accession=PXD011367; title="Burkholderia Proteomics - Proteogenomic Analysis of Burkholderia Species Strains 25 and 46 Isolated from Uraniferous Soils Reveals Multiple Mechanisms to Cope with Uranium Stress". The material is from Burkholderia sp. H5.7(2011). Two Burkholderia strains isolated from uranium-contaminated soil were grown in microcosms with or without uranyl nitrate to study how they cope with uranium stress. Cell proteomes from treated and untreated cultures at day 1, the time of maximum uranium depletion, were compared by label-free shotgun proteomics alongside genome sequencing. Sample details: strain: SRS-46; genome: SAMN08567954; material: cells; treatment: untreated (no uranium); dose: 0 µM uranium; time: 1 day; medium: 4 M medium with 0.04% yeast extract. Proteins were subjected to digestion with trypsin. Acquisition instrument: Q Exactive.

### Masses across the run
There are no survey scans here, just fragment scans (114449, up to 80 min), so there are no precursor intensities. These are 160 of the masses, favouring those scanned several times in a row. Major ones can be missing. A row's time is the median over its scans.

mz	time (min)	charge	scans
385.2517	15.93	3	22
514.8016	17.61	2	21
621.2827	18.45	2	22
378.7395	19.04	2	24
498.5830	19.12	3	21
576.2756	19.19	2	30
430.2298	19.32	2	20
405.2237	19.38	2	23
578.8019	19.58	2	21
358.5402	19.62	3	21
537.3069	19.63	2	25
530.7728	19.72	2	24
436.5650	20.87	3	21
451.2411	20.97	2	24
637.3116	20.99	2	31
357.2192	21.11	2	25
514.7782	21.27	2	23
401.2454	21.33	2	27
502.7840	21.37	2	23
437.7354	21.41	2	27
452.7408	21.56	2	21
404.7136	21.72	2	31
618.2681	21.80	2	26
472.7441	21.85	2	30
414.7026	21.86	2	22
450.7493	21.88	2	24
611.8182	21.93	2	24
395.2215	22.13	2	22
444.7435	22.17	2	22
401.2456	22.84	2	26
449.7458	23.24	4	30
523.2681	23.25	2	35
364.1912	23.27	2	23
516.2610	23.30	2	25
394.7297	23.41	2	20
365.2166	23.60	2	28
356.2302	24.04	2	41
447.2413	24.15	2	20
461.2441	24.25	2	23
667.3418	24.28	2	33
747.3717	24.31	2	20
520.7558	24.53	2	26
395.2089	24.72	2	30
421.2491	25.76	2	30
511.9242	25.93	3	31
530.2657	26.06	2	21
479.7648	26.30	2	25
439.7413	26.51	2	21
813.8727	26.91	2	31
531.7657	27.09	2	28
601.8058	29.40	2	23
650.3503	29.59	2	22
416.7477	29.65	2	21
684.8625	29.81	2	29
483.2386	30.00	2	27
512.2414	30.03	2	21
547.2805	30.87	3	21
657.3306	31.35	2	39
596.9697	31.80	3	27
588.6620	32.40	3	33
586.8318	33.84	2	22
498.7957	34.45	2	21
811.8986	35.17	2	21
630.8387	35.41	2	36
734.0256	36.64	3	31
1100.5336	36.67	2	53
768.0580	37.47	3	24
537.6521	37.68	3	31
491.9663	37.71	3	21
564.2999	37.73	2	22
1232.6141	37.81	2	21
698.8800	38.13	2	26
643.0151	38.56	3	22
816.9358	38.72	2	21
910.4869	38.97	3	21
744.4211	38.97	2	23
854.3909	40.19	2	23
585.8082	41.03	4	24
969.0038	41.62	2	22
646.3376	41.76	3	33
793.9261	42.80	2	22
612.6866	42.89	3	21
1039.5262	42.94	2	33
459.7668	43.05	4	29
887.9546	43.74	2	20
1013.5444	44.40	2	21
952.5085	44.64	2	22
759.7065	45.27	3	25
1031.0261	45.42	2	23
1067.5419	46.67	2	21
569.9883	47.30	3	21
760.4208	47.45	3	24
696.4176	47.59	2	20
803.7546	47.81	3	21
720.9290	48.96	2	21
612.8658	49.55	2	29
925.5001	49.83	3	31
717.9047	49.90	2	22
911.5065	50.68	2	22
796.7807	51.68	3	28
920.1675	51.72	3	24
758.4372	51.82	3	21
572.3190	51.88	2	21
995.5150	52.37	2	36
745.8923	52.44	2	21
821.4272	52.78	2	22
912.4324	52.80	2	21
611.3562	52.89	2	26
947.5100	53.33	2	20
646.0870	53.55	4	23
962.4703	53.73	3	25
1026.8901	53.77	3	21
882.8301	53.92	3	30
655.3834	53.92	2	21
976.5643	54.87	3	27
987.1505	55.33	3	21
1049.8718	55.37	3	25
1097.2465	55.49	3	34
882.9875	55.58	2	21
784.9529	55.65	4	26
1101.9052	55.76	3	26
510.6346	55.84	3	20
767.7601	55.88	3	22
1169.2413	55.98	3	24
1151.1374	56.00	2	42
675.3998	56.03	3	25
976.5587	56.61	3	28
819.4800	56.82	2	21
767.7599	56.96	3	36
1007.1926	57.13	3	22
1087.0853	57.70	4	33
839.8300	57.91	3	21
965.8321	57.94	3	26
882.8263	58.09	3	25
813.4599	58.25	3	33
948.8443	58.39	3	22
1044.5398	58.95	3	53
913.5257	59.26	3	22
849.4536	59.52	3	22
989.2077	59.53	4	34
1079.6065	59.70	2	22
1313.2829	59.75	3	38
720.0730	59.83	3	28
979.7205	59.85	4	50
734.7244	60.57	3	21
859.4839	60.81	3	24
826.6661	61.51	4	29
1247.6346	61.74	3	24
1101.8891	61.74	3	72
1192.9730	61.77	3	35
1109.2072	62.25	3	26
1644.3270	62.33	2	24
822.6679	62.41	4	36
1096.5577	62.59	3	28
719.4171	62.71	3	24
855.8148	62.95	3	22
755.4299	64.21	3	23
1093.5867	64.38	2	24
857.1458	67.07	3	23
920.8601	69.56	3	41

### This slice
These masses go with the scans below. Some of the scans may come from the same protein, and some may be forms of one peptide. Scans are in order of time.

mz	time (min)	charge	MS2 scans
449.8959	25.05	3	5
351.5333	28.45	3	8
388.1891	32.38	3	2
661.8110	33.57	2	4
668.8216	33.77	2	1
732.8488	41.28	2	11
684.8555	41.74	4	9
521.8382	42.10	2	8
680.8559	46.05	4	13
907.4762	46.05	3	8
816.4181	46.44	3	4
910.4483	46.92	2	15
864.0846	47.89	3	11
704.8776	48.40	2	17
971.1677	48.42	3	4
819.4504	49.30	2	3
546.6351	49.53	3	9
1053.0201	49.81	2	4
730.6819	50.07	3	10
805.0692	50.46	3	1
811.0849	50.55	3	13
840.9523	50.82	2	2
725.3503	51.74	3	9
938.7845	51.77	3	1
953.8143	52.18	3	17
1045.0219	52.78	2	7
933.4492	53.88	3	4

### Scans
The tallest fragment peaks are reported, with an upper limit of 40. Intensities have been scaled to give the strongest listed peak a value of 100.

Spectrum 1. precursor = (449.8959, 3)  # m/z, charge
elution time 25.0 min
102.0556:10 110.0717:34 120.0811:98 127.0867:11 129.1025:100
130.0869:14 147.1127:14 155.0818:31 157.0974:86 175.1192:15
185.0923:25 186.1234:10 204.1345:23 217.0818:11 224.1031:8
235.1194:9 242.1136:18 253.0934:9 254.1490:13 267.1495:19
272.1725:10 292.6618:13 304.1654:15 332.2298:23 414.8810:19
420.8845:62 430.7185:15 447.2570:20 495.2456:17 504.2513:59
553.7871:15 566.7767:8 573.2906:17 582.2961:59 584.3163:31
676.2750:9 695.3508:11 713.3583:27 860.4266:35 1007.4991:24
Proposed sequence: SPGVFFEHDKGK (99%)
Source protein: DNA-directed RNA polymerase subunit beta (rpoB, A0A0J5VT28, Burkholderia cepacia)
Peak assignments: {"Imm-E": 102.0556, "Imm-H": 110.0717, "Imm-F": 120.0811, "int(PG-CO)": 127.0867, "y1-H2O": 129.1025, "y1-NH3": 130.0869, "y1": 147.1127, "int(PG)": 155.0818, "a2": 157.0974, "b2": 185.0923, "y2-H2O": 186.1234, "y2": 204.1345, "b3-H2O": 224.1031, "b3": 242.1136, "int(HD)": 253.0934, "int(PGV)": 254.1490, "y5^2": 292.6618, "int(GVF)": 304.1654, "y3": 332.2298, "y11^3": 420.8845, "y7^2": 430.7185, "y4": 447.2570, "y8-H2O^2": 495.2456, "y8^2": 504.2513, "y9^2": 553.7871, "y10-H2O^2": 573.2906, "y10^2": 582.2961, "y5": 584.3163, "y6-H2O": 695.3508, "y6": 713.3583, "y7": 860.4266, "y8": 1007.4991}

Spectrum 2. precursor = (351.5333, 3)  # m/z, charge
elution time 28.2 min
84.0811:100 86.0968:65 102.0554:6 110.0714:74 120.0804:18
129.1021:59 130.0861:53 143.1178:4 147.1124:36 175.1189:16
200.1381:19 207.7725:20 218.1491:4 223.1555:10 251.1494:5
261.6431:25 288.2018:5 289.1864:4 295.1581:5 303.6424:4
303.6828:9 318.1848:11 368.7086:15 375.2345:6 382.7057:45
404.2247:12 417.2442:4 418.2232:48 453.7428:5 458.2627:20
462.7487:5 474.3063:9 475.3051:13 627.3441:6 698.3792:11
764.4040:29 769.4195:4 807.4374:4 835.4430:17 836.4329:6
Proposed sequence: HIRDLEAAK (99%)
Source protein: DNA-directed RNA polymerase subunit beta (rpoB, A0A0J5VT28, Burkholderia cepacia)
Peak assignments: {"Imm-K-NH3": 84.0811, "Imm-L/I": 86.0968, "Imm-E": 102.0554, "Imm-H": 110.0714, "y1-H2O": 129.1021, "y1-NH3": 130.0861, "y1": 147.1124, "y2-H2O": 200.1381, "y2": 218.1491, "a2": 223.1555, "b2": 251.1494, "b4^2": 261.6431, "y3": 289.1864, "b5^2": 318.1848, "b6^2": 382.7057, "b8^2": 453.7428, "y8^2": 458.2627, "b6": 764.4040, "b7": 835.4430}

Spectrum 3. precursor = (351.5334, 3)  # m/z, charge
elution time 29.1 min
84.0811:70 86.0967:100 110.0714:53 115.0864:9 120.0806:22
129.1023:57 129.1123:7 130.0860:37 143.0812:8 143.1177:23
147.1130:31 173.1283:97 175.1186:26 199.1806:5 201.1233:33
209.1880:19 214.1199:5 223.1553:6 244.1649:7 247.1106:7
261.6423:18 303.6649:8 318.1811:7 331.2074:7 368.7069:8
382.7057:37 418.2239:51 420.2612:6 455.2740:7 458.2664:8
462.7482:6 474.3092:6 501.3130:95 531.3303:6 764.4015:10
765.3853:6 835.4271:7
The same precursor as scan 2. The peaks in common include that scan's b4^2, b5^2, b6, b6^2, b7, y1 and y8^2.
Proposed sequence: HIRDLEAAK (99%)
Source protein: DNA-directed RNA polymerase subunit beta (rpoB, A0A0J5VT28, Burkholderia cepacia)
Peak assignments: {"Imm-K-NH3": 84.0811, "Imm-L/I": 86.0967, "Imm-H": 110.0714, "int(AA-CO)": 115.0864, "y1-H2O": 129.1023, "Imm-R": 129.1123, "y1-NH3": 130.0860, "int(AA)": 143.0812, "y1": 147.1130, "y2-NH3": 201.1233, "a2": 223.1553, "b4^2": 261.6423, "b5^2": 318.1811, "b6^2": 382.7057, "y4": 418.2239, "y8^2": 458.2664, "b6": 764.4015, "b7": 835.4271}

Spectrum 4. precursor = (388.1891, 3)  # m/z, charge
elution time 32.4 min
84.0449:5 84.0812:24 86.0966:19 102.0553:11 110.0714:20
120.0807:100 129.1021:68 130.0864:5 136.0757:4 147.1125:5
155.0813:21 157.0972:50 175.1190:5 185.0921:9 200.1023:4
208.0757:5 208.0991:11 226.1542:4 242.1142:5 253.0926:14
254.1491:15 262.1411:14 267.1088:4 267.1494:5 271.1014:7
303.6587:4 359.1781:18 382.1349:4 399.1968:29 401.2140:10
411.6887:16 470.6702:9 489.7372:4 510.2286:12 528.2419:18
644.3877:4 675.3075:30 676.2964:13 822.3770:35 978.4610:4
Compared with scan 1, this peptide measures about 185.12 Da lighter. Recurring here: scan 1's b2, b3 and y1. Shifted by that mass, divided by the ion's charge: that scan's y4 to 262.1411 (y2 here), y5 to 399.1968 (y3 here), y5^2 to 200.1023 (y3^2 here), y6 to 528.2419 (y4 here), y7 to 675.3075 (y5 here).
Proposed sequence: SPGVFFEHDK (99%)
Source protein: DNA-directed RNA polymerase subunit beta (rpoB, A0A0J5VT28, Burkholderia cepacia)
Peak assignments: {"Imm-E-H2O": 84.0449, "Imm-K-NH3": 84.0812, "Imm-E": 102.0553, "Imm-H": 110.0714, "Imm-F": 120.0807, "y1-H2O": 129.1021, "y1-NH3": 130.0864, "y1": 147.1125, "int(PG)": 155.0813, "a2": 157.0972, "b2": 185.0921, "y3^2": 200.1023, "b3": 242.1142, "int(HD)": 253.0926, "int(PGV)": 254.1491, "y2": 262.1411, "int(EH)": 267.1088, "y9^3": 359.1781, "int(EHD)": 382.1349, "y3": 399.1968, "y6^2": 411.6887, "y8^2": 489.7372, "y4-H2O": 510.2286, "y4": 528.2419, "y5": 675.3075, "y6": 822.3770, "y8": 978.4610}

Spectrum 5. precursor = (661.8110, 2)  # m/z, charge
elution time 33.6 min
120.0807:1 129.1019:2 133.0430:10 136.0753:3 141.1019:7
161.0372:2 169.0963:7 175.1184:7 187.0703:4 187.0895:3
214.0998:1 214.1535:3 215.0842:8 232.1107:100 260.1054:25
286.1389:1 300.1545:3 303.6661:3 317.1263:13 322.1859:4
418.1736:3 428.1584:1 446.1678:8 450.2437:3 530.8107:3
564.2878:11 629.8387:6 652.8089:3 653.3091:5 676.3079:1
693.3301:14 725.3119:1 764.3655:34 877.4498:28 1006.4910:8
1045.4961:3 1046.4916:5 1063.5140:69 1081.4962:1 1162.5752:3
Proposed sequence: C[Carbamidomethyl]VGELAENQFR (99%)
Source protein: DNA-directed RNA polymerase subunit beta (rpoB, A0A0J5VT28, Burkholderia cepacia)
Peak assignments: {"Imm-F": 120.0807, "a1": 133.0430, "y1": 175.1184, "int(GE)": 187.0703, "a2": 232.1107, "b2": 260.1054, "int(VGE)": 286.1389, "int(GEL)": 300.1545, "b3": 317.1263, "y2": 322.1859, "a4": 418.1736, "b4-H2O": 428.1584, "b4": 446.1678, "y3": 450.2437, "y4": 564.2878, "p-H2O^2": 652.8089, "y5-NH3": 676.3079, "y5": 693.3301, "y6": 764.3655, "y7": 877.4498, "y8": 1006.4910, "y9-H2O": 1045.4961, "y9-NH3": 1046.4916, "y9": 1063.5140, "y10": 1162.5752}

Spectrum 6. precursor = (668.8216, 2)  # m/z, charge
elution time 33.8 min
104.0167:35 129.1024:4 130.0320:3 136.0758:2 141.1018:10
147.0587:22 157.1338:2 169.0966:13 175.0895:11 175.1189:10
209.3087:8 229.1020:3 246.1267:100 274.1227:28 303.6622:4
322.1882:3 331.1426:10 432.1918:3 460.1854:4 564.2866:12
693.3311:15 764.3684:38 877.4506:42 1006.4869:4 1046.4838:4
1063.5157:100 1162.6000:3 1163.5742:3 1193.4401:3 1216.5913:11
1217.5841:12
Relative to scan 5, the neutral mass is about 14.02 Da heavier. Recurring here: scan 5's y1, y2, y4, y5, y6, y7, y8 and y9. Moved by the same mass: that scan's b2 to 274.1227, b3 to 331.1426, b4 to 460.1854.
Proposed sequence: C[Propionamide]VGELAENQFR (75%)
Source protein: DNA-directed RNA polymerase subunit beta (rpoB, A0A0J5VT28, Burkholderia cepacia), if the peptide is right
Peak assignments: {"a1": 147.0587, "y1": 175.1189, "a2": 246.1267, "b2": 274.1227, "y2": 322.1882, "b3": 331.1426, "a4": 432.1918, "b4": 460.1854, "y4": 564.2866, "y5": 693.3311, "y6": 764.3684, "y7": 877.4506, "y8": 1006.4869, "y9-NH3": 1046.4838, "y9": 1063.5157}

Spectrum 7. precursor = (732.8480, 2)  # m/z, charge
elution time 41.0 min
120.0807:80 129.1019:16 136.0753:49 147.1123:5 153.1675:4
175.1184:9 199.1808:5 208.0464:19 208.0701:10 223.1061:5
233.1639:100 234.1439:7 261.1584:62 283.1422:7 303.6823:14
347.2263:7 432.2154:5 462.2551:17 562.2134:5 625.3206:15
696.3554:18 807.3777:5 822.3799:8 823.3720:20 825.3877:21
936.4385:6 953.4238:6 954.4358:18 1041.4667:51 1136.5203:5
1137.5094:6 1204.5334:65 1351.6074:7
Proposed sequence: LFYSEEAYDLSK (99%)
Source protein: DNA-directed RNA polymerase subunit beta (rpoB, A0A0J5VT28, Burkholderia cepacia)
Peak assignments: {"Imm-F": 120.0807, "y1-H2O": 129.1019, "Imm-Y": 136.0753, "y1": 147.1123, "a2": 233.1639, "y2": 234.1439, "b2": 261.1584, "y3": 347.2263, "y4": 462.2551, "y5": 625.3206, "y6": 696.3554, "y7-H2O": 807.3777, "y7": 825.3877, "y8-H2O": 936.4385, "y8": 954.4358, "y9": 1041.4667, "y10": 1204.5334, "y11": 1351.6074}

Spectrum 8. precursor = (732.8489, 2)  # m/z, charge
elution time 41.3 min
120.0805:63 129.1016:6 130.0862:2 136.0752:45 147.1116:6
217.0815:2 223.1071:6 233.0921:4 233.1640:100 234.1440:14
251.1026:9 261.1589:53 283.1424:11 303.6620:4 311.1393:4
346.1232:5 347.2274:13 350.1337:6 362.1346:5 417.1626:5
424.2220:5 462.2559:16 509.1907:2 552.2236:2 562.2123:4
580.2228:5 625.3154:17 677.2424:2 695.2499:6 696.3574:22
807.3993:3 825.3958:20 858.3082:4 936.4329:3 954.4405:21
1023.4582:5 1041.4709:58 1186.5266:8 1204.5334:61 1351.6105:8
Same precursor as scan 7 and at about the same time. Recurring here: scan 7's y4, y5, y6, y7, y8, y9, y10 and y11.
Proposed sequence: LFYSEEAYDLSK (99%)
Source protein: DNA-directed RNA polymerase subunit beta (rpoB, A0A0J5VT28, Burkholderia cepacia)
Peak assignments: {"Imm-F": 120.0805, "y1-H2O": 129.1016, "y1-NH3": 130.0862, "Imm-Y": 136.0752, "y1": 147.1116, "int(SE)": 217.0815, "int(YS-CO)": 223.1071, "int(YS-H2O)": 233.0921, "a2": 233.1640, "y2": 234.1440, "int(YS)": 251.1026, "b2": 261.1589, "int(FY-CO)": 283.1424, "int(FY)": 311.1393, "int(SEE)": 346.1232, "y3": 347.2274, "int(AYD)": 350.1337, "int(SEEA)": 417.1626, "b3": 424.2220, "y4": 462.2559, "y5": 625.3154, "y6": 696.3574, "y7": 825.3958, "y8-H2O": 936.4329, "y8": 954.4405, "y9-H2O": 1023.4582, "y9": 1041.4709, "y10-H2O": 1186.5266, "y10": 1204.5334, "y11": 1351.6105}

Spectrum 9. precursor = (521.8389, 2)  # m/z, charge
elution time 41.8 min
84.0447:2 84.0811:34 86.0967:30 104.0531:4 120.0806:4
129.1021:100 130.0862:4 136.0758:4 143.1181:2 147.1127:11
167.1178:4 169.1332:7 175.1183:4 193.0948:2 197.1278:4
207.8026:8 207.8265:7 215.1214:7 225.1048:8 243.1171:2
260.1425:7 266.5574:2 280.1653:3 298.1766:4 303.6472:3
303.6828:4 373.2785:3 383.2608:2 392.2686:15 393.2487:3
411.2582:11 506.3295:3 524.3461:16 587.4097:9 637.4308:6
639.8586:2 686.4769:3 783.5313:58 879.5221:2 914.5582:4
Proposed sequence: KMPVTILLK (99%)
Source protein: DNA-directed RNA polymerase subunit beta (rpoB, A0A0J5VT28, Burkholderia cepacia)
Peak assignments: {"Imm-K-NH3": 84.0811, "Imm-L/I": 86.0967, "Imm-M": 104.0531, "y1-H2O": 129.1021, "y1-NH3": 130.0862, "y1": 147.1127, "b2-NH3": 243.1171, "b2": 260.1425, "int(PVT-H2O)": 280.1653, "int(PVT)": 298.1766, "y3": 373.2785, "y7-H2O^2": 383.2608, "y7^2": 392.2686, "int(PVTI)": 411.2582, "y5": 587.4097, "y6": 686.4769, "y7": 783.5313}

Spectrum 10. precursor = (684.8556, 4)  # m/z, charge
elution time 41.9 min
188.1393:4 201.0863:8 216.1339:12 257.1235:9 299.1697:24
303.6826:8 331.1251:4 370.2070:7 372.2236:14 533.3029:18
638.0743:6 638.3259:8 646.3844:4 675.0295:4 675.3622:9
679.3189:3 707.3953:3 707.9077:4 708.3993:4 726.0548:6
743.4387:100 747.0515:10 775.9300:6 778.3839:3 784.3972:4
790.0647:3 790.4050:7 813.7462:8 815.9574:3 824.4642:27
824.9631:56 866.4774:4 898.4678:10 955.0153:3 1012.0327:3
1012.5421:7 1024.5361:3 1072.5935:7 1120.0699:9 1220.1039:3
Proposed sequence: LGQAESENLM[Oxidation]PHDLINSKPISSAIR (90%)
Source protein: DNA-directed RNA polymerase subunit beta (rpoB, A0A0J5VT28, Burkholderia cepacia)
Peak assignments: {"int(SK-CO)": 188.1393, "int(AE)": 201.0863, "int(SK)": 216.1339, "int(GQA)": 257.1235, "b3": 299.1697, "int(SEN)": 331.1251, "b4": 370.2070, "y7^2": 372.2236, "y5": 533.3029, "y6": 646.3844, "y13^2": 707.3953, "y7": 743.4387, "y14^2": 775.9300, "y15-NH3^2": 815.9574, "y15^2": 824.4642, "y10": 1072.5935}

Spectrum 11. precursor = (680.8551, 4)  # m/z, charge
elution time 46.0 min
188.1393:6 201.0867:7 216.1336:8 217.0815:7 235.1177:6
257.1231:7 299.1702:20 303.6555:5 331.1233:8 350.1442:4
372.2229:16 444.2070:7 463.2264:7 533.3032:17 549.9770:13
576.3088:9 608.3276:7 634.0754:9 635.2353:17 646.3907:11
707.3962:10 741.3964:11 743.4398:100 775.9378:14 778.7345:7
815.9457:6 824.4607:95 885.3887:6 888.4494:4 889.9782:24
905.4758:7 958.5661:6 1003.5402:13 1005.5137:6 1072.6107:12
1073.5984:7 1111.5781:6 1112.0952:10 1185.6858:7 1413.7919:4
Against scan 10, the neutral mass is about 16.00 Da lighter. Recurring here: scan 10's y5, y6, y7, y7^2, y10, y13^2, y14^2 and y15^2.
Proposed sequence: LGQAESENLMPHDLINSKPISSAIR (99%)
Source protein: DNA-directed RNA polymerase subunit beta (rpoB, A0A0J5VT28, Burkholderia cepacia)
Peak assignments: {"int(SK-CO)": 188.1393, "int(AE)": 201.0867, "int(SK)": 216.1336, "int(ES)": 217.0815, "int(PH)": 235.1177, "int(GQA)": 257.1231, "b3": 299.1702, "int(SEN)": 331.1233, "int(PHD)": 350.1442, "y7^2": 372.2229, "int(SENL)": 444.2070, "int(PHDL)": 463.2264, "y5": 533.3032, "y15^3": 549.9770, "int(PHDLI)": 576.3088, "y6": 646.3907, "y13^2": 707.3962, "y20^3": 741.3964, "y7": 743.4398, "y14^2": 775.9378, "y15-NH3^2": 815.9457, "y15^2": 824.4607, "y16^2": 889.9782, "y9": 958.5661, "y18^2": 1003.5402, "y10": 1072.6107, "y20^2": 1111.5781, "y11": 1185.6858, "y13": 1413.7919}

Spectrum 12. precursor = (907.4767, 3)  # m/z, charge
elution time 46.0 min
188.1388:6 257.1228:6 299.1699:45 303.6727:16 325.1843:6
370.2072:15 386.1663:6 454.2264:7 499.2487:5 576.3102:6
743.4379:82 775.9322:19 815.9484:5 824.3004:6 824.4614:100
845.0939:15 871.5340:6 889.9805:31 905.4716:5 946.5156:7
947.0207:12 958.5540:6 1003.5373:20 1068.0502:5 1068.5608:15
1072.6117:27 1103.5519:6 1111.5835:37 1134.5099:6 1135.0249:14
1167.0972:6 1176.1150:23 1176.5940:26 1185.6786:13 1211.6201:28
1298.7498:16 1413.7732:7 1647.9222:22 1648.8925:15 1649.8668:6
Same neutral mass as scan 11, in a different charge state and at about the same time. Shared peaks include that scan's y9, y10, y11, y14^2, y15^2, y16^2, y18^2 and y20^2.
Proposed sequence: LGQAESENLMPHDLINSKPISSAIR (99%)
Source protein: DNA-directed RNA polymerase subunit beta (rpoB, A0A0J5VT28, Burkholderia cepacia)
Peak assignments: {"int(GQA)": 257.1228, "b3": 299.1699, "b4": 370.2072, "int(GQAE)": 386.1663, "b5": 499.2487, "int(PHDLI)": 576.3102, "y7": 743.4379, "y14^2": 775.9322, "y15-NH3^2": 815.9484, "y15^2": 824.4614, "y8": 871.5340, "y16^2": 889.9805, "y17^2": 946.5156, "y17^2+i": 947.0207, "y9": 958.5540, "y18^2": 1003.5373, "y19^2": 1068.0502, "y10": 1072.6117, "y20^2": 1111.5835, "y21-H2O^2": 1167.0972, "y21^2": 1176.1150, "y11": 1185.6786, "y22^2": 1211.6201, "y15": 1647.9222}

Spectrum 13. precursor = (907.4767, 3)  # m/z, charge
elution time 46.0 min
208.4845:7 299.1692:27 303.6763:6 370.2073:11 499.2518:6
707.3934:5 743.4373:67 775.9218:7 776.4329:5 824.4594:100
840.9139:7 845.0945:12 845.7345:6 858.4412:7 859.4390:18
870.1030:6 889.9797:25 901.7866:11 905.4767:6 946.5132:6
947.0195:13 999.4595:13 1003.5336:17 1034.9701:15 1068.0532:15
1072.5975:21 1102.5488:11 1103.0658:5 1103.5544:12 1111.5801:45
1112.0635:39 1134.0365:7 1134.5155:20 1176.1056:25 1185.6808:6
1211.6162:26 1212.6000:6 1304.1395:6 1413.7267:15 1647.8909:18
Same precursor as scan 12 and at about the same time. Shared peaks include scan 12's y15^2, y16^2, y17^2, y18^2, y19^2, y20^2, y21^2 and y22^2.
Proposed sequence: LGQAESENLMPHDLINSKPISSAIR (99%)
Source protein: DNA-directed RNA polymerase subunit beta (rpoB, A0A0J5VT28, Burkholderia cepacia)
Peak assignments: {"b3": 299.1692, "b4": 370.2073, "b5": 499.2518, "y13^2": 707.3934, "y7": 743.4373, "y14^2": 775.9218, "y15^2": 824.4594, "y16^2": 889.9797, "p-NH3^3": 901.7866, "y17^2": 946.5132, "y17^2+i": 947.0195, "y18^2": 1003.5336, "y19^2": 1068.0532, "y10": 1072.5975, "y20-H2O^2": 1102.5488, "y20-NH3^2": 1103.0658, "y20^2": 1111.5801, "y21^2": 1176.1056, "y11": 1185.6808, "y22^2": 1211.6162, "y24^2": 1304.1395, "y15": 1647.8909}

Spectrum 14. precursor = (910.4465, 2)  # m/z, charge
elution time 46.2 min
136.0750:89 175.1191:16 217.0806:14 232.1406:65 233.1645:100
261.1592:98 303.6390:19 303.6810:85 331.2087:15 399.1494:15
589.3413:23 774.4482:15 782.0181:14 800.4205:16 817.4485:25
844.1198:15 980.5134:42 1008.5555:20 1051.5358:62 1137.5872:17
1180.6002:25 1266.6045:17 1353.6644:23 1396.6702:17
Relative to scan 8, the neutral mass is about 355.20 Da heavier. Recurring here: scan 8's b2. Moved by the same mass: that scan's y2 to 589.3413 (y5 here), y4 to 817.4485 (y7 here), y5 to 980.5134 (y8 here), y7 to 1180.6002 (y10 here), y9 to 1396.6702 (y12 here).
Proposed sequence: LFYSEEAYDLSK[Carbamyl]VGR (90%)
Source protein: DNA-directed RNA polymerase subunit beta (rpoB, A0A0J5VT28, Burkholderia cepacia)
Peak assignments: {"Imm-Y": 136.0750, "y1": 175.1191, "int(SE)": 217.0806, "y2": 232.1406, "a2": 233.1645, "b2": 261.1592, "y3": 331.2087, "y5": 589.3413, "y7-NH3": 800.4205, "y7": 817.4485, "y8": 980.5134, "y10": 1180.6002, "y12": 1396.6702}

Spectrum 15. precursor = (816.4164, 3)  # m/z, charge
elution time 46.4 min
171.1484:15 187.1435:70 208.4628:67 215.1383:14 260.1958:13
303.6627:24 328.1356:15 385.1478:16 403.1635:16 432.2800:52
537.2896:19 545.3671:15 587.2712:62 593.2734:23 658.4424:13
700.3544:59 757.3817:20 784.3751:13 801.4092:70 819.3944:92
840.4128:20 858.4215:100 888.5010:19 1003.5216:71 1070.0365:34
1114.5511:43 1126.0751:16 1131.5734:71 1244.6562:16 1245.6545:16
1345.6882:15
Proposed sequence: VSRDEITGPM[Oxidation]TLQDDDILATIK (99%)
Source protein: DNA-directed RNA polymerase subunit beta (rpoB, A0A0J5VT28, Burkholderia cepacia)
Peak assignments: {"int(IT-CO)": 187.1435, "int(IT)": 215.1383, "y2": 260.1958, "int(TGPM[Oxidation])": 403.1635, "y4": 432.2800, "y5": 545.3671, "b5": 587.2712, "b11-H2O^2": 593.2734, "y6": 658.4424, "b6": 700.3544, "b7-NH3": 784.3751, "b7": 801.4092, "b8-H2O": 840.4128, "b8": 858.4215, "y8": 888.5010, "y9": 1003.5216, "y10-NH3": 1114.5511, "y10": 1131.5734, "y11": 1244.6562, "y11+i": 1245.6545, "y12": 1345.6882}

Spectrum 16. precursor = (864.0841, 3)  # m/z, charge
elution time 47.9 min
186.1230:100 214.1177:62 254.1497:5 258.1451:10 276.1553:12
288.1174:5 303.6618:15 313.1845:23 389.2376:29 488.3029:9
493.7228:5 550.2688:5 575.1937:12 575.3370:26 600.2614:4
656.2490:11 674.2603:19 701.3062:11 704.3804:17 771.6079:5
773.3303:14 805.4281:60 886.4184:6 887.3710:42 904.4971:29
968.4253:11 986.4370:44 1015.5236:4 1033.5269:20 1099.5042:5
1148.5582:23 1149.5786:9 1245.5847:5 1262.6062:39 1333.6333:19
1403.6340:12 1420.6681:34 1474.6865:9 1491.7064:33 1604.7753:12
Proposed sequence: NVVDGDTGEVIASANDEVTESVLEK (99%)
Source protein: DNA-directed RNA polymerase subunit beta (rpoB, A0A0J5VT28, Burkholderia cepacia)
Peak assignments: {"a2": 186.1230, "b2": 214.1177, "y2-H2O": 258.1451, "y2": 276.1553, "int(TGE)": 288.1174, "b3": 313.1845, "y3": 389.2376, "y4": 488.3029, "y5": 575.3370, "b6": 600.2614, "b7": 701.3062, "y6": 704.3804, "y7": 805.4281, "b9": 887.3710, "y8": 904.4971, "b10-H2O": 968.4253, "b10": 986.4370, "y9-H2O": 1015.5236, "y9": 1033.5269, "b11": 1099.5042, "y10": 1148.5582, "y11-NH3": 1245.5847, "y11": 1262.6062, "y12": 1333.6333, "y13-NH3": 1403.6340, "y13": 1420.6681, "y14-NH3": 1474.6865, "y14": 1491.7064, "y15": 1604.7753}

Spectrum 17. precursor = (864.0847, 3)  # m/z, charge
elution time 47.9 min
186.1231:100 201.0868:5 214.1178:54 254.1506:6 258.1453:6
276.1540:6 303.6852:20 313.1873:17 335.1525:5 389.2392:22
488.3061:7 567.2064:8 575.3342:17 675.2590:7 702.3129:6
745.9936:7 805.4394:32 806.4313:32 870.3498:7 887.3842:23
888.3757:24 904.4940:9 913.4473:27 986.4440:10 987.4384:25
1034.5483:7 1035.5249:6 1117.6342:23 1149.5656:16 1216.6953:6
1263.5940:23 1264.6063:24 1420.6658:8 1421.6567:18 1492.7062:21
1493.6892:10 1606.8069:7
The same precursor as scan 16 and at about the same time. Shared peaks include that scan's b10, y2, y3, y4, y5, y7, y8 and y13.
Proposed sequence: NVVDGDTGEVIASANDEVTESVLEK (90%)
Source protein: DNA-directed RNA polymerase subunit beta (rpoB, A0A0J5VT28, Burkholderia cepacia)
Peak assignments: {"a2": 186.1231, "b2": 214.1178, "y2-H2O": 258.1453, "y2": 276.1540, "b3": 313.1873, "y3": 389.2392, "y4": 488.3061, "y5": 575.3342, "y7": 805.4394, "b9-NH3": 870.3498, "b9": 887.3842, "y8": 904.4940, "b10": 986.4440, "y13": 1420.6658}

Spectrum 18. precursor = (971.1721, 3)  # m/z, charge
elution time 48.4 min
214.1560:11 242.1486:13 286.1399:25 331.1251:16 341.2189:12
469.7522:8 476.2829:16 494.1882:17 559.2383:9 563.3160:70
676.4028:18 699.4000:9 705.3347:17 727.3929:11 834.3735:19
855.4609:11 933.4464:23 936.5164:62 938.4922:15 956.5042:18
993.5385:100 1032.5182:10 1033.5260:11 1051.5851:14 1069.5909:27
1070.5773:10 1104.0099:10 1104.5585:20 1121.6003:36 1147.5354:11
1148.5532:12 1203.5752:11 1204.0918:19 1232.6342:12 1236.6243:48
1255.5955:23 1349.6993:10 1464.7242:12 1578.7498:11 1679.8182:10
Proposed sequence: EAGIKDIQTLYTNDLDQGPYISSTLR (90%)
Source protein: DNA-directed RNA polymerase subunit beta (rpoB, A0A0J5VT28, Burkholderia cepacia)
Peak assignments: {"int(IQ-CO)": 214.1560, "int(IQ)": 242.1486, "int(TND)": 331.1251, "b9-H2O^2": 469.7522, "y4": 476.2829, "int(YTND)": 494.1882, "y5": 563.3160, "y6": 676.4028, "a7": 699.4000, "b7": 727.3929, "b8": 855.4609, "y8": 936.5164, "b9-H2O": 938.4922, "b9": 956.5042, "y9": 993.5385, "b10-H2O": 1051.5851, "b10": 1069.5909, "y10-NH3": 1104.5585, "y10": 1121.6003, "b11": 1232.6342, "y11": 1236.6243, "y12": 1349.6993, "y13": 1464.7242, "y14": 1578.7498, "y15": 1679.8182}

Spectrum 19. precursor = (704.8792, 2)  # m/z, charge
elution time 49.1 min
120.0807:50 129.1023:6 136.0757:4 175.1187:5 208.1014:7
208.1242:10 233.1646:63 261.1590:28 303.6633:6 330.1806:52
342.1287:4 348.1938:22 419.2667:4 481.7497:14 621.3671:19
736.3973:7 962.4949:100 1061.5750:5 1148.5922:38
Proposed sequence: FISVPEDYLLGR (99%)
Source protein: DNA-directed RNA polymerase subunit beta (rpoB, A0A0J5VT28, Burkholderia cepacia)
Peak assignments: {"Imm-F": 120.0807, "Imm-Y": 136.0757, "y1": 175.1187, "a2": 233.1646, "b2": 261.1590, "b3-H2O": 330.1806, "int(PED)": 342.1287, "b3": 348.1938, "y8^2": 481.7497, "y5": 621.3671, "y6": 736.3973, "y8": 962.4949, "y10": 1148.5922}

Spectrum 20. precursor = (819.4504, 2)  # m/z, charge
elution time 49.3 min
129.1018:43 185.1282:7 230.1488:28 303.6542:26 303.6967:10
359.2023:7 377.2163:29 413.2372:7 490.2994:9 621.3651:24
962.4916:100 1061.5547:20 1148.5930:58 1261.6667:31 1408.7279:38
Against scan 19, the neutral mass is about 229.14 Da heavier. The peaks in common include scan 19's y5, y8 and y10. Moved by the same mass: scan 19's b2 to 490.2994 (b4 here).
Proposed sequence: TKFISVPEDYLLGR (90%)
Source protein: DNA-directed RNA polymerase subunit beta (rpoB, A0A0J5VT28, Burkholderia cepacia)
Peak assignments: {"b2": 230.1488, "b3-H2O": 359.2023, "b3": 377.2163, "b4": 490.2994, "y5": 621.3651, "y8": 962.4916, "y9": 1061.5547, "y10": 1148.5930, "y11": 1261.6667, "y12": 1408.7279}

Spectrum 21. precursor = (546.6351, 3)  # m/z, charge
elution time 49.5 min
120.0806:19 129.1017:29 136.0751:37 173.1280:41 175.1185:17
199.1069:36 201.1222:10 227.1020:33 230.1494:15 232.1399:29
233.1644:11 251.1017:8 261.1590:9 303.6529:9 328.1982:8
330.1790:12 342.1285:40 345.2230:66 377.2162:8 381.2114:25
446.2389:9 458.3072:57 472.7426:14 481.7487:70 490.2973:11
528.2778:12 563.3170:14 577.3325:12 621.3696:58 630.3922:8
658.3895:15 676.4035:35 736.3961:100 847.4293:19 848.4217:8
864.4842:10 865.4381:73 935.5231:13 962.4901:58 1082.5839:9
The same neutral mass as scan 20, at another charge and at about the same time. Shared peaks include scan 20's b2, b3, b4, y5 and y8.
Proposed sequence: TKFISVPEDYLLGR (99%)
Source protein: DNA-directed RNA polymerase subunit beta (rpoB, A0A0J5VT28, Burkholderia cepacia)
Peak assignments: {"Imm-F": 120.0806, "Imm-Y": 136.0751, "int(IS-CO)": 173.1280, "y1": 175.1185, "int(PE-CO)": 199.1069, "int(IS)": 201.1222, "int(PE)": 227.1020, "b2": 230.1494, "y2": 232.1399, "int(FI-CO)": 233.1644, "int(FI)": 261.1590, "y3-NH3": 328.1982, "int(PED)": 342.1285, "y3": 345.2230, "b3": 377.2162, "y4": 458.3072, "y8-H2O^2": 472.7426, "y8^2": 481.7487, "b4": 490.2973, "b5": 577.3325, "y5": 621.3696, "b6-H2O": 658.3895, "b6": 676.4035, "y6": 736.3961, "y7-H2O": 847.4293, "y7": 865.4381, "y8": 962.4901}

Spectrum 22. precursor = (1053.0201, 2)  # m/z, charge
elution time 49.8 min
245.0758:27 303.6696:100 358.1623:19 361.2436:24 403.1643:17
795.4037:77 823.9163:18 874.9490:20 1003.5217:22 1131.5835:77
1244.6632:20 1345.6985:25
Compared with scan 15, the neutral mass is about 342.20 Da lighter. The peaks in common include that scan's y9, y10, y11 and y12. Shifted by that mass: scan 15's b5 to 245.0758 (b2 here), b6 to 358.1623 (b3 here).
Proposed sequence: DEITGPM[Oxidation]TLQDDDILATIK (99%)
Source protein: DNA-directed RNA polymerase subunit beta (rpoB, A0A0J5VT28, Burkholderia cepacia)
Peak assignments: {"b2": 245.0758, "b3": 358.1623, "y3": 361.2436, "int(TGPM[Oxidation])": 403.1643, "y14^2": 795.4037, "y15^2": 823.9163, "y9": 1003.5217, "y10": 1131.5835, "y11": 1244.6632, "y12": 1345.6985}

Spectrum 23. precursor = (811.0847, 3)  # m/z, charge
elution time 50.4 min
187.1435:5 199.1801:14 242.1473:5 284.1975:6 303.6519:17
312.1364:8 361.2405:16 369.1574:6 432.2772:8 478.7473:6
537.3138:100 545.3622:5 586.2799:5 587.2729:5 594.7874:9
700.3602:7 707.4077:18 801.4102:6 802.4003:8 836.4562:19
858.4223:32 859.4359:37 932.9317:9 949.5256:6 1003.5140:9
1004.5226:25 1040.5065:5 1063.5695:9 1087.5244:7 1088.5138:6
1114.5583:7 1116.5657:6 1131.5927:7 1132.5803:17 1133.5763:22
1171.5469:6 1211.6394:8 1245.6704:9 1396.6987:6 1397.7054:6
Against scan 15, the neutral mass is about 16.00 Da lighter. Shared peaks include that scan's b5, b6, b7, b8, y4, y5, y9 and y10.
Proposed sequence: VSRDEITGPMTLQDDDILATIK (90%)
Source protein: DNA-directed RNA polymerase subunit beta (rpoB, A0A0J5VT28, Burkholderia cepacia)
Peak assignments: {"y3": 361.2405, "y4": 432.2772, "y5": 545.3622, "b5": 587.2729, "b6": 700.3602, "b7": 801.4102, "b8": 858.4223, "y9": 1003.5140, "y10-NH3": 1114.5583, "y10": 1131.5927}

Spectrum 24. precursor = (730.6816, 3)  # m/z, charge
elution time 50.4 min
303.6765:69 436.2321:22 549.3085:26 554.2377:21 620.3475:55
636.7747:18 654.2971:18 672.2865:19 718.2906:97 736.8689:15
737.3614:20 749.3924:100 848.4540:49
Proposed sequence: M[Oxidation]MRPGEPPTEEAVEALFNR (45%) or MM[Oxidation]RPGEPPTEEAVEALFNR (45%)
Source protein: DNA-directed RNA polymerase subunit beta (rpoB, A0A0J5VT28, Burkholderia cepacia)
Peak assignments under the best match: {"y3": 436.2321, "y4": 549.3085, "y5": 620.3475, "b6-CH4SO": 654.2971, "b6": 718.2906, "y13^2": 736.8689, "y6": 749.3924, "y7": 848.4540}

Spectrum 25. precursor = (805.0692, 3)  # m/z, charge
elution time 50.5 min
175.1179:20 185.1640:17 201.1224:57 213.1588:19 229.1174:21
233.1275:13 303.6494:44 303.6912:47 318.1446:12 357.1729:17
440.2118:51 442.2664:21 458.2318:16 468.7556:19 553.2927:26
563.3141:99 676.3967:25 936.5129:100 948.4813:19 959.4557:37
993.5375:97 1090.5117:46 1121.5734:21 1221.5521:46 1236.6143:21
Relative to scan 18, the neutral mass is about 498.31 Da lighter. Recurring here: that scan's y5, y6, y8, y9 and y11.
Proposed sequence: DIQTLYTNDLDQGPYISSTLR (99%)
Source protein: DNA-directed RNA polymerase subunit beta (rpoB, A0A0J5VT28, Burkholderia cepacia)
Peak assignments: {"y1": 175.1179, "a2": 201.1224, "b2": 229.1174, "int(GPY)": 318.1446, "b3": 357.1729, "b4-H2O": 440.2118, "b4": 458.2318, "y8^2": 468.7556, "b5-H2O": 553.2927, "y5": 563.3141, "y6": 676.3967, "y8": 936.5129, "y9": 993.5375, "y10": 1121.5734, "y11": 1236.6143}

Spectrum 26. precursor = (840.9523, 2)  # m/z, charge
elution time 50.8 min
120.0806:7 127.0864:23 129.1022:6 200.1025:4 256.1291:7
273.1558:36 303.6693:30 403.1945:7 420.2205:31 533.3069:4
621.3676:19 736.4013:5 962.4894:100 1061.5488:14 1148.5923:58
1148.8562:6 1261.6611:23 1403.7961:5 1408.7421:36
Relative to scan 20, the neutral mass is about 43.00 Da heavier. Recurring here: scan 20's y5, y8, y9, y10, y11 and y12. Moved by the same mass: scan 20's b2 to 273.1558, b3 to 420.2205, b4 to 533.3069.
Proposed sequence: TK[Carbamyl]FISVPEDYLLGR (75%) or [Carbamyl]-TKFISVPEDYLLGR (10%)
Source protein: DNA-directed RNA polymerase subunit beta (rpoB, A0A0J5VT28, Burkholderia cepacia)
Peak assignments under the best match: {"Imm-F": 120.0806, "b2-NH3": 256.1291, "b2": 273.1558, "b3-NH3": 403.1945, "b3": 420.2205, "b4": 533.3069, "y5": 621.3676, "y6": 736.4013, "y8": 962.4894, "y9": 1061.5488, "y10": 1148.5923, "y11": 1261.6611, "y12": 1408.7421}

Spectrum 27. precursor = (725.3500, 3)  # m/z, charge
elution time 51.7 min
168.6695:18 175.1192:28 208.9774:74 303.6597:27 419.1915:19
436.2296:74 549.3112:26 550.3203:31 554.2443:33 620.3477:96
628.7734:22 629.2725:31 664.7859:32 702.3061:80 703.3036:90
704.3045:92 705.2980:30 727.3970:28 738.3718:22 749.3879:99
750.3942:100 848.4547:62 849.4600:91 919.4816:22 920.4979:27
Proposed sequence: MMRPGEPPTEEAVEALFNR (99%)
Source protein: DNA-directed RNA polymerase subunit beta (rpoB, A0A0J5VT28, Burkholderia cepacia)
Peak assignments: {"y1": 175.1192, "b3": 419.1915, "y3": 436.2296, "y4": 549.3112, "int(PPTEE)": 554.2443, "y5": 620.3477, "b6": 702.3061, "y6": 749.3879, "y7": 848.4547, "y8": 919.4816}

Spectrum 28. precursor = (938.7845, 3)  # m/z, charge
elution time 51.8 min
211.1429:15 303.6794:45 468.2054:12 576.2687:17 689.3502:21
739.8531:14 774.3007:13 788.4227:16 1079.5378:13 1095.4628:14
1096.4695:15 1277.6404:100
Proposed sequence: EQEVYM[Oxidation]GELPLMTPTGSFVINGTER (40%) or EQEVYM[Oxidation]GEIPLMTPTGSFVINGTER (40%) or EQEVYMGELPLM[Oxidation]TPTGSFVINGTER (5%)
Source protein: DNA-directed RNA polymerase subunit beta (rpoB, A0A0J5VT28, Burkholderia cepacia)
Peak assignments under the best match: {"int(LP)": 211.1429, "b4-H2O": 468.2054, "y5": 576.2687, "y6": 689.3502, "y7": 788.4227, "y10": 1079.5378, "b9": 1095.4628, "b9+i": 1096.4695, "y12": 1277.6404}

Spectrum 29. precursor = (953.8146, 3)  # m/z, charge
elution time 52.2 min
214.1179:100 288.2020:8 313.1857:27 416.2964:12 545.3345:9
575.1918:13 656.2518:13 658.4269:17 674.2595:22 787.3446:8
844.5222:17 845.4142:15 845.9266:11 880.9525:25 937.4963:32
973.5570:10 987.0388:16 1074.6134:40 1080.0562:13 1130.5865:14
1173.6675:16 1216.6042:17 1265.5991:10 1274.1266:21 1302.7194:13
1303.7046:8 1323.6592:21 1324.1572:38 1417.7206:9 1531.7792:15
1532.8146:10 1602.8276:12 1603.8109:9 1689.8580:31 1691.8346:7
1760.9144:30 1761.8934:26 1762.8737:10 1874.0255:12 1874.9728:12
Compared with scan 17, the neutral mass is about 269.19 Da heavier. The peaks in common include scan 17's b2 and b3. Moved by the same mass: that scan's y2 to 545.3345 (y4 here), y3 to 658.4269 (y5 here), y5 to 844.5222 (y7 here), y7 to 1074.6134 (y9 here), y8 to 1173.6675 (y10 here).
Proposed sequence: NVVDGDTGEVIASANDEVTESVLEKLR (99%)
Source protein: DNA-directed RNA polymerase subunit beta (rpoB, A0A0J5VT28, Burkholderia cepacia)
Peak assignments: {"b2": 214.1179, "y2": 288.2020, "b3": 313.1857, "y3": 416.2964, "y4": 545.3345, "y5": 658.4269, "y7": 844.5222, "y16^2": 880.9525, "y17^2": 937.4963, "y8": 973.5570, "y18^2": 987.0388, "y9": 1074.6134, "y20^2": 1080.0562, "y21^2": 1130.5865, "y10": 1173.6675, "y23^2": 1216.6042, "y24-NH3^2": 1265.5991, "y24^2": 1274.1266, "y11": 1302.7194, "y25^2": 1323.6592, "y25^2+i": 1324.1572, "y13": 1531.7792, "y14": 1602.8276, "y15": 1689.8580, "y16": 1760.9144}

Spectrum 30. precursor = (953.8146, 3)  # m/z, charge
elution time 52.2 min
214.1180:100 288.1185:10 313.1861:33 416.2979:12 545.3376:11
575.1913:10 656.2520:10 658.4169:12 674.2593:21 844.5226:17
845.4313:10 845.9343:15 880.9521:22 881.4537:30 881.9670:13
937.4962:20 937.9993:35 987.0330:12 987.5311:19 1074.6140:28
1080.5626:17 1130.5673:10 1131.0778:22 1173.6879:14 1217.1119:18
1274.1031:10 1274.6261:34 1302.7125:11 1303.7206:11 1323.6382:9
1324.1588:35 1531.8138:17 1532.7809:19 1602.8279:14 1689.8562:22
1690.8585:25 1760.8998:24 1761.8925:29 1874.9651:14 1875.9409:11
The same precursor as scan 29 and at about the same time. Shared peaks include that scan's y15, y16, y16^2, y17^2, y18^2, y21^2, y24^2 and y25^2.
Proposed sequence: NVVDGDTGEVIASANDEVTESVLEKLR (99%)
Source protein: DNA-directed RNA polymerase subunit beta (rpoB, A0A0J5VT28, Burkholderia cepacia)
Peak assignments: {"b2": 214.1180, "int(TGE)": 288.1185, "b3": 313.1861, "y3": 416.2979, "y4": 545.3376, "y5": 658.4169, "y7": 844.5226, "y15^2": 845.4313, "y15^2+i": 845.9343, "y16^2": 880.9521, "y16^2+i": 881.4537, "y17^2": 937.4962, "y17^2+i": 937.9993, "y18^2": 987.0330, "y18^2+i": 987.5311, "y9": 1074.6140, "y21^2": 1130.5673, "y21^2+i": 1131.0778, "y10": 1173.6879, "y24^2": 1274.1031, "y11": 1302.7125, "y11+i": 1303.7206, "y25^2": 1323.6382, "y13": 1531.8138, "y14": 1602.8279, "y15": 1689.8562, "y15+i": 1690.8585, "y16": 1760.8998, "y16+i": 1761.8925}

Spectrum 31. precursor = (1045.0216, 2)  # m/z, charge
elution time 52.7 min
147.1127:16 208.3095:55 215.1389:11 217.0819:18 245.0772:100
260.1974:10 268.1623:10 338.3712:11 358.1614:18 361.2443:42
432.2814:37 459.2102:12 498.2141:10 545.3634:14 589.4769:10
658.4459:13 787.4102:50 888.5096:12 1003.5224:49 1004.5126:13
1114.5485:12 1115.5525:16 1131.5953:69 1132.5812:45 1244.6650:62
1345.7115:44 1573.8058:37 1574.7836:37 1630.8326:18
Relative to scan 22, this peptide measures about 16.00 Da lighter. Recurring here: scan 22's b2, b3, y3, y9, y10, y11 and y12. Moved by the same mass, divided by the ion's charge: that scan's y14^2 to 787.4102.
Proposed sequence: DEITGPMTLQDDDILATIK (99%)
Source protein: DNA-directed RNA polymerase subunit beta (rpoB, A0A0J5VT28, Burkholderia cepacia)
Peak assignments: {"y1": 147.1127, "int(IT)": 215.1389, "a2": 217.0819, "b2": 245.0772, "y2": 260.1974, "b3": 358.1614, "y3": 361.2443, "y4": 432.2814, "b4": 459.2102, "b5-H2O": 498.2141, "y5": 545.3634, "y6": 658.4459, "y14^2": 787.4102, "y8": 888.5096, "y9": 1003.5224, "y10-NH3": 1114.5485, "y10-NH3+i": 1115.5525, "y10": 1131.5953, "y11": 1244.6650, "y12": 1345.7115, "y14": 1573.8058, "y15": 1630.8326}

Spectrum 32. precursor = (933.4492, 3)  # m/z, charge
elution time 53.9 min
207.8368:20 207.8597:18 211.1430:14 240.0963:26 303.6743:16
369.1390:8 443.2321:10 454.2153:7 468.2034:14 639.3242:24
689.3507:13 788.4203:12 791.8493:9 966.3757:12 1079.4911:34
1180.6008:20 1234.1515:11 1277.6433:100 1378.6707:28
Proposed sequence: EQEVYMGELPLMTPTGSFVINGTER (45%) or EQEVYMGEIPLMTPTGSFVINGTER (45%)
Source protein: DNA-directed RNA polymerase subunit beta (rpoB, A0A0J5VT28, Burkholderia cepacia)
Peak assignments under the best match: {"int(LP)": 211.1430, "b2-H2O": 240.0963, "b3-H2O": 369.1390, "int(PLMT)": 443.2321, "b4-H2O": 468.2034, "y12^2": 639.3242, "y6": 689.3507, "y7": 788.4203, "b8": 966.3757, "b9": 1079.4911, "y11": 1180.6008, "y12": 1277.6433, "y13": 1378.6707}

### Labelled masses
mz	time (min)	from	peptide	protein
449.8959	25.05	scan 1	SPGVFFEHDKGK	rpoB
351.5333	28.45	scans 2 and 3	HIRDLEAAK	rpoB
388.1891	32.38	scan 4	SPGVFFEHDK	rpoB
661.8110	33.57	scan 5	C[Carbamidomethyl]VGELAENQFR	rpoB
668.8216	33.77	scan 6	C[Propionamide]VGELAENQFR (uncertain)	rpoB, if the peptide is right
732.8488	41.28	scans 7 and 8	LFYSEEAYDLSK	rpoB
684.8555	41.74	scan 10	LGQAESENLM[Oxidation]PHDLINSKPISSAIR	rpoB
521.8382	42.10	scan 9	KMPVTILLK	rpoB
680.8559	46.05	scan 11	LGQAESENLMPHDLINSKPISSAIR	rpoB
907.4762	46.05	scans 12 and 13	LGQAESENLMPHDLINSKPISSAIR	rpoB
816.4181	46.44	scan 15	VSRDEITGPM[Oxidation]TLQDDDILATIK	rpoB
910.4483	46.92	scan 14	LFYSEEAYDLSK[Carbamyl]VGR	rpoB
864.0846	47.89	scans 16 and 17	NVVDGDTGEVIASANDEVTESVLEK	rpoB
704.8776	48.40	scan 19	FISVPEDYLLGR	rpoB
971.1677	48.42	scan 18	EAGIKDIQTLYTNDLDQGPYISSTLR	rpoB
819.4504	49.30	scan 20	TKFISVPEDYLLGR	rpoB
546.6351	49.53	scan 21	TKFISVPEDYLLGR	rpoB
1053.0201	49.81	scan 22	DEITGPM[Oxidation]TLQDDDILATIK	rpoB
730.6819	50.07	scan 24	M[Oxidation]MRPGEPPTEEAVEALFNR (site uncertain)	rpoB
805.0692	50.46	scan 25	DIQTLYTNDLDQGPYISSTLR	rpoB
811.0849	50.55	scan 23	VSRDEITGPMTLQDDDILATIK	rpoB
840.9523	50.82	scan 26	TK[Carbamyl]FISVPEDYLLGR (site uncertain)	rpoB
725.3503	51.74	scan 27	MMRPGEPPTEEAVEALFNR	rpoB
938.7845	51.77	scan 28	EQEVYM[Oxidation]GELPLMTPTGSFVINGTER (site uncertain)	rpoB
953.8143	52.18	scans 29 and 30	NVVDGDTGEVIASANDEVTESVLEKLR	rpoB
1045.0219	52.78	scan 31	DEITGPMTLQDDDILATIK	rpoB
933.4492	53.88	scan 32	EQEVYMGELPLMTPTGSFVINGTER (I or L uncertain)	rpoB

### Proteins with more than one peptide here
- Scans 1, 2, 3, 4, 5, 7, 8, 9, 10, 11, 12, 13, 14, 15, 16, 17, 18, 19, 20, 21, 22, 23, 24, 25, 26, 27, 28, 29, 30, 31 and 32: 18 peptides of DNA-directed RNA polymerase subunit beta (rpoB, A0A0J5VT28, Burkholderia cepacia). These scans cover residues 124-148, 157-168, 208-216, 279-301, 306-358, 375-408, 415-436, 461-471 and 485-509 of its 1368 residues. Scan 6 may belong here too.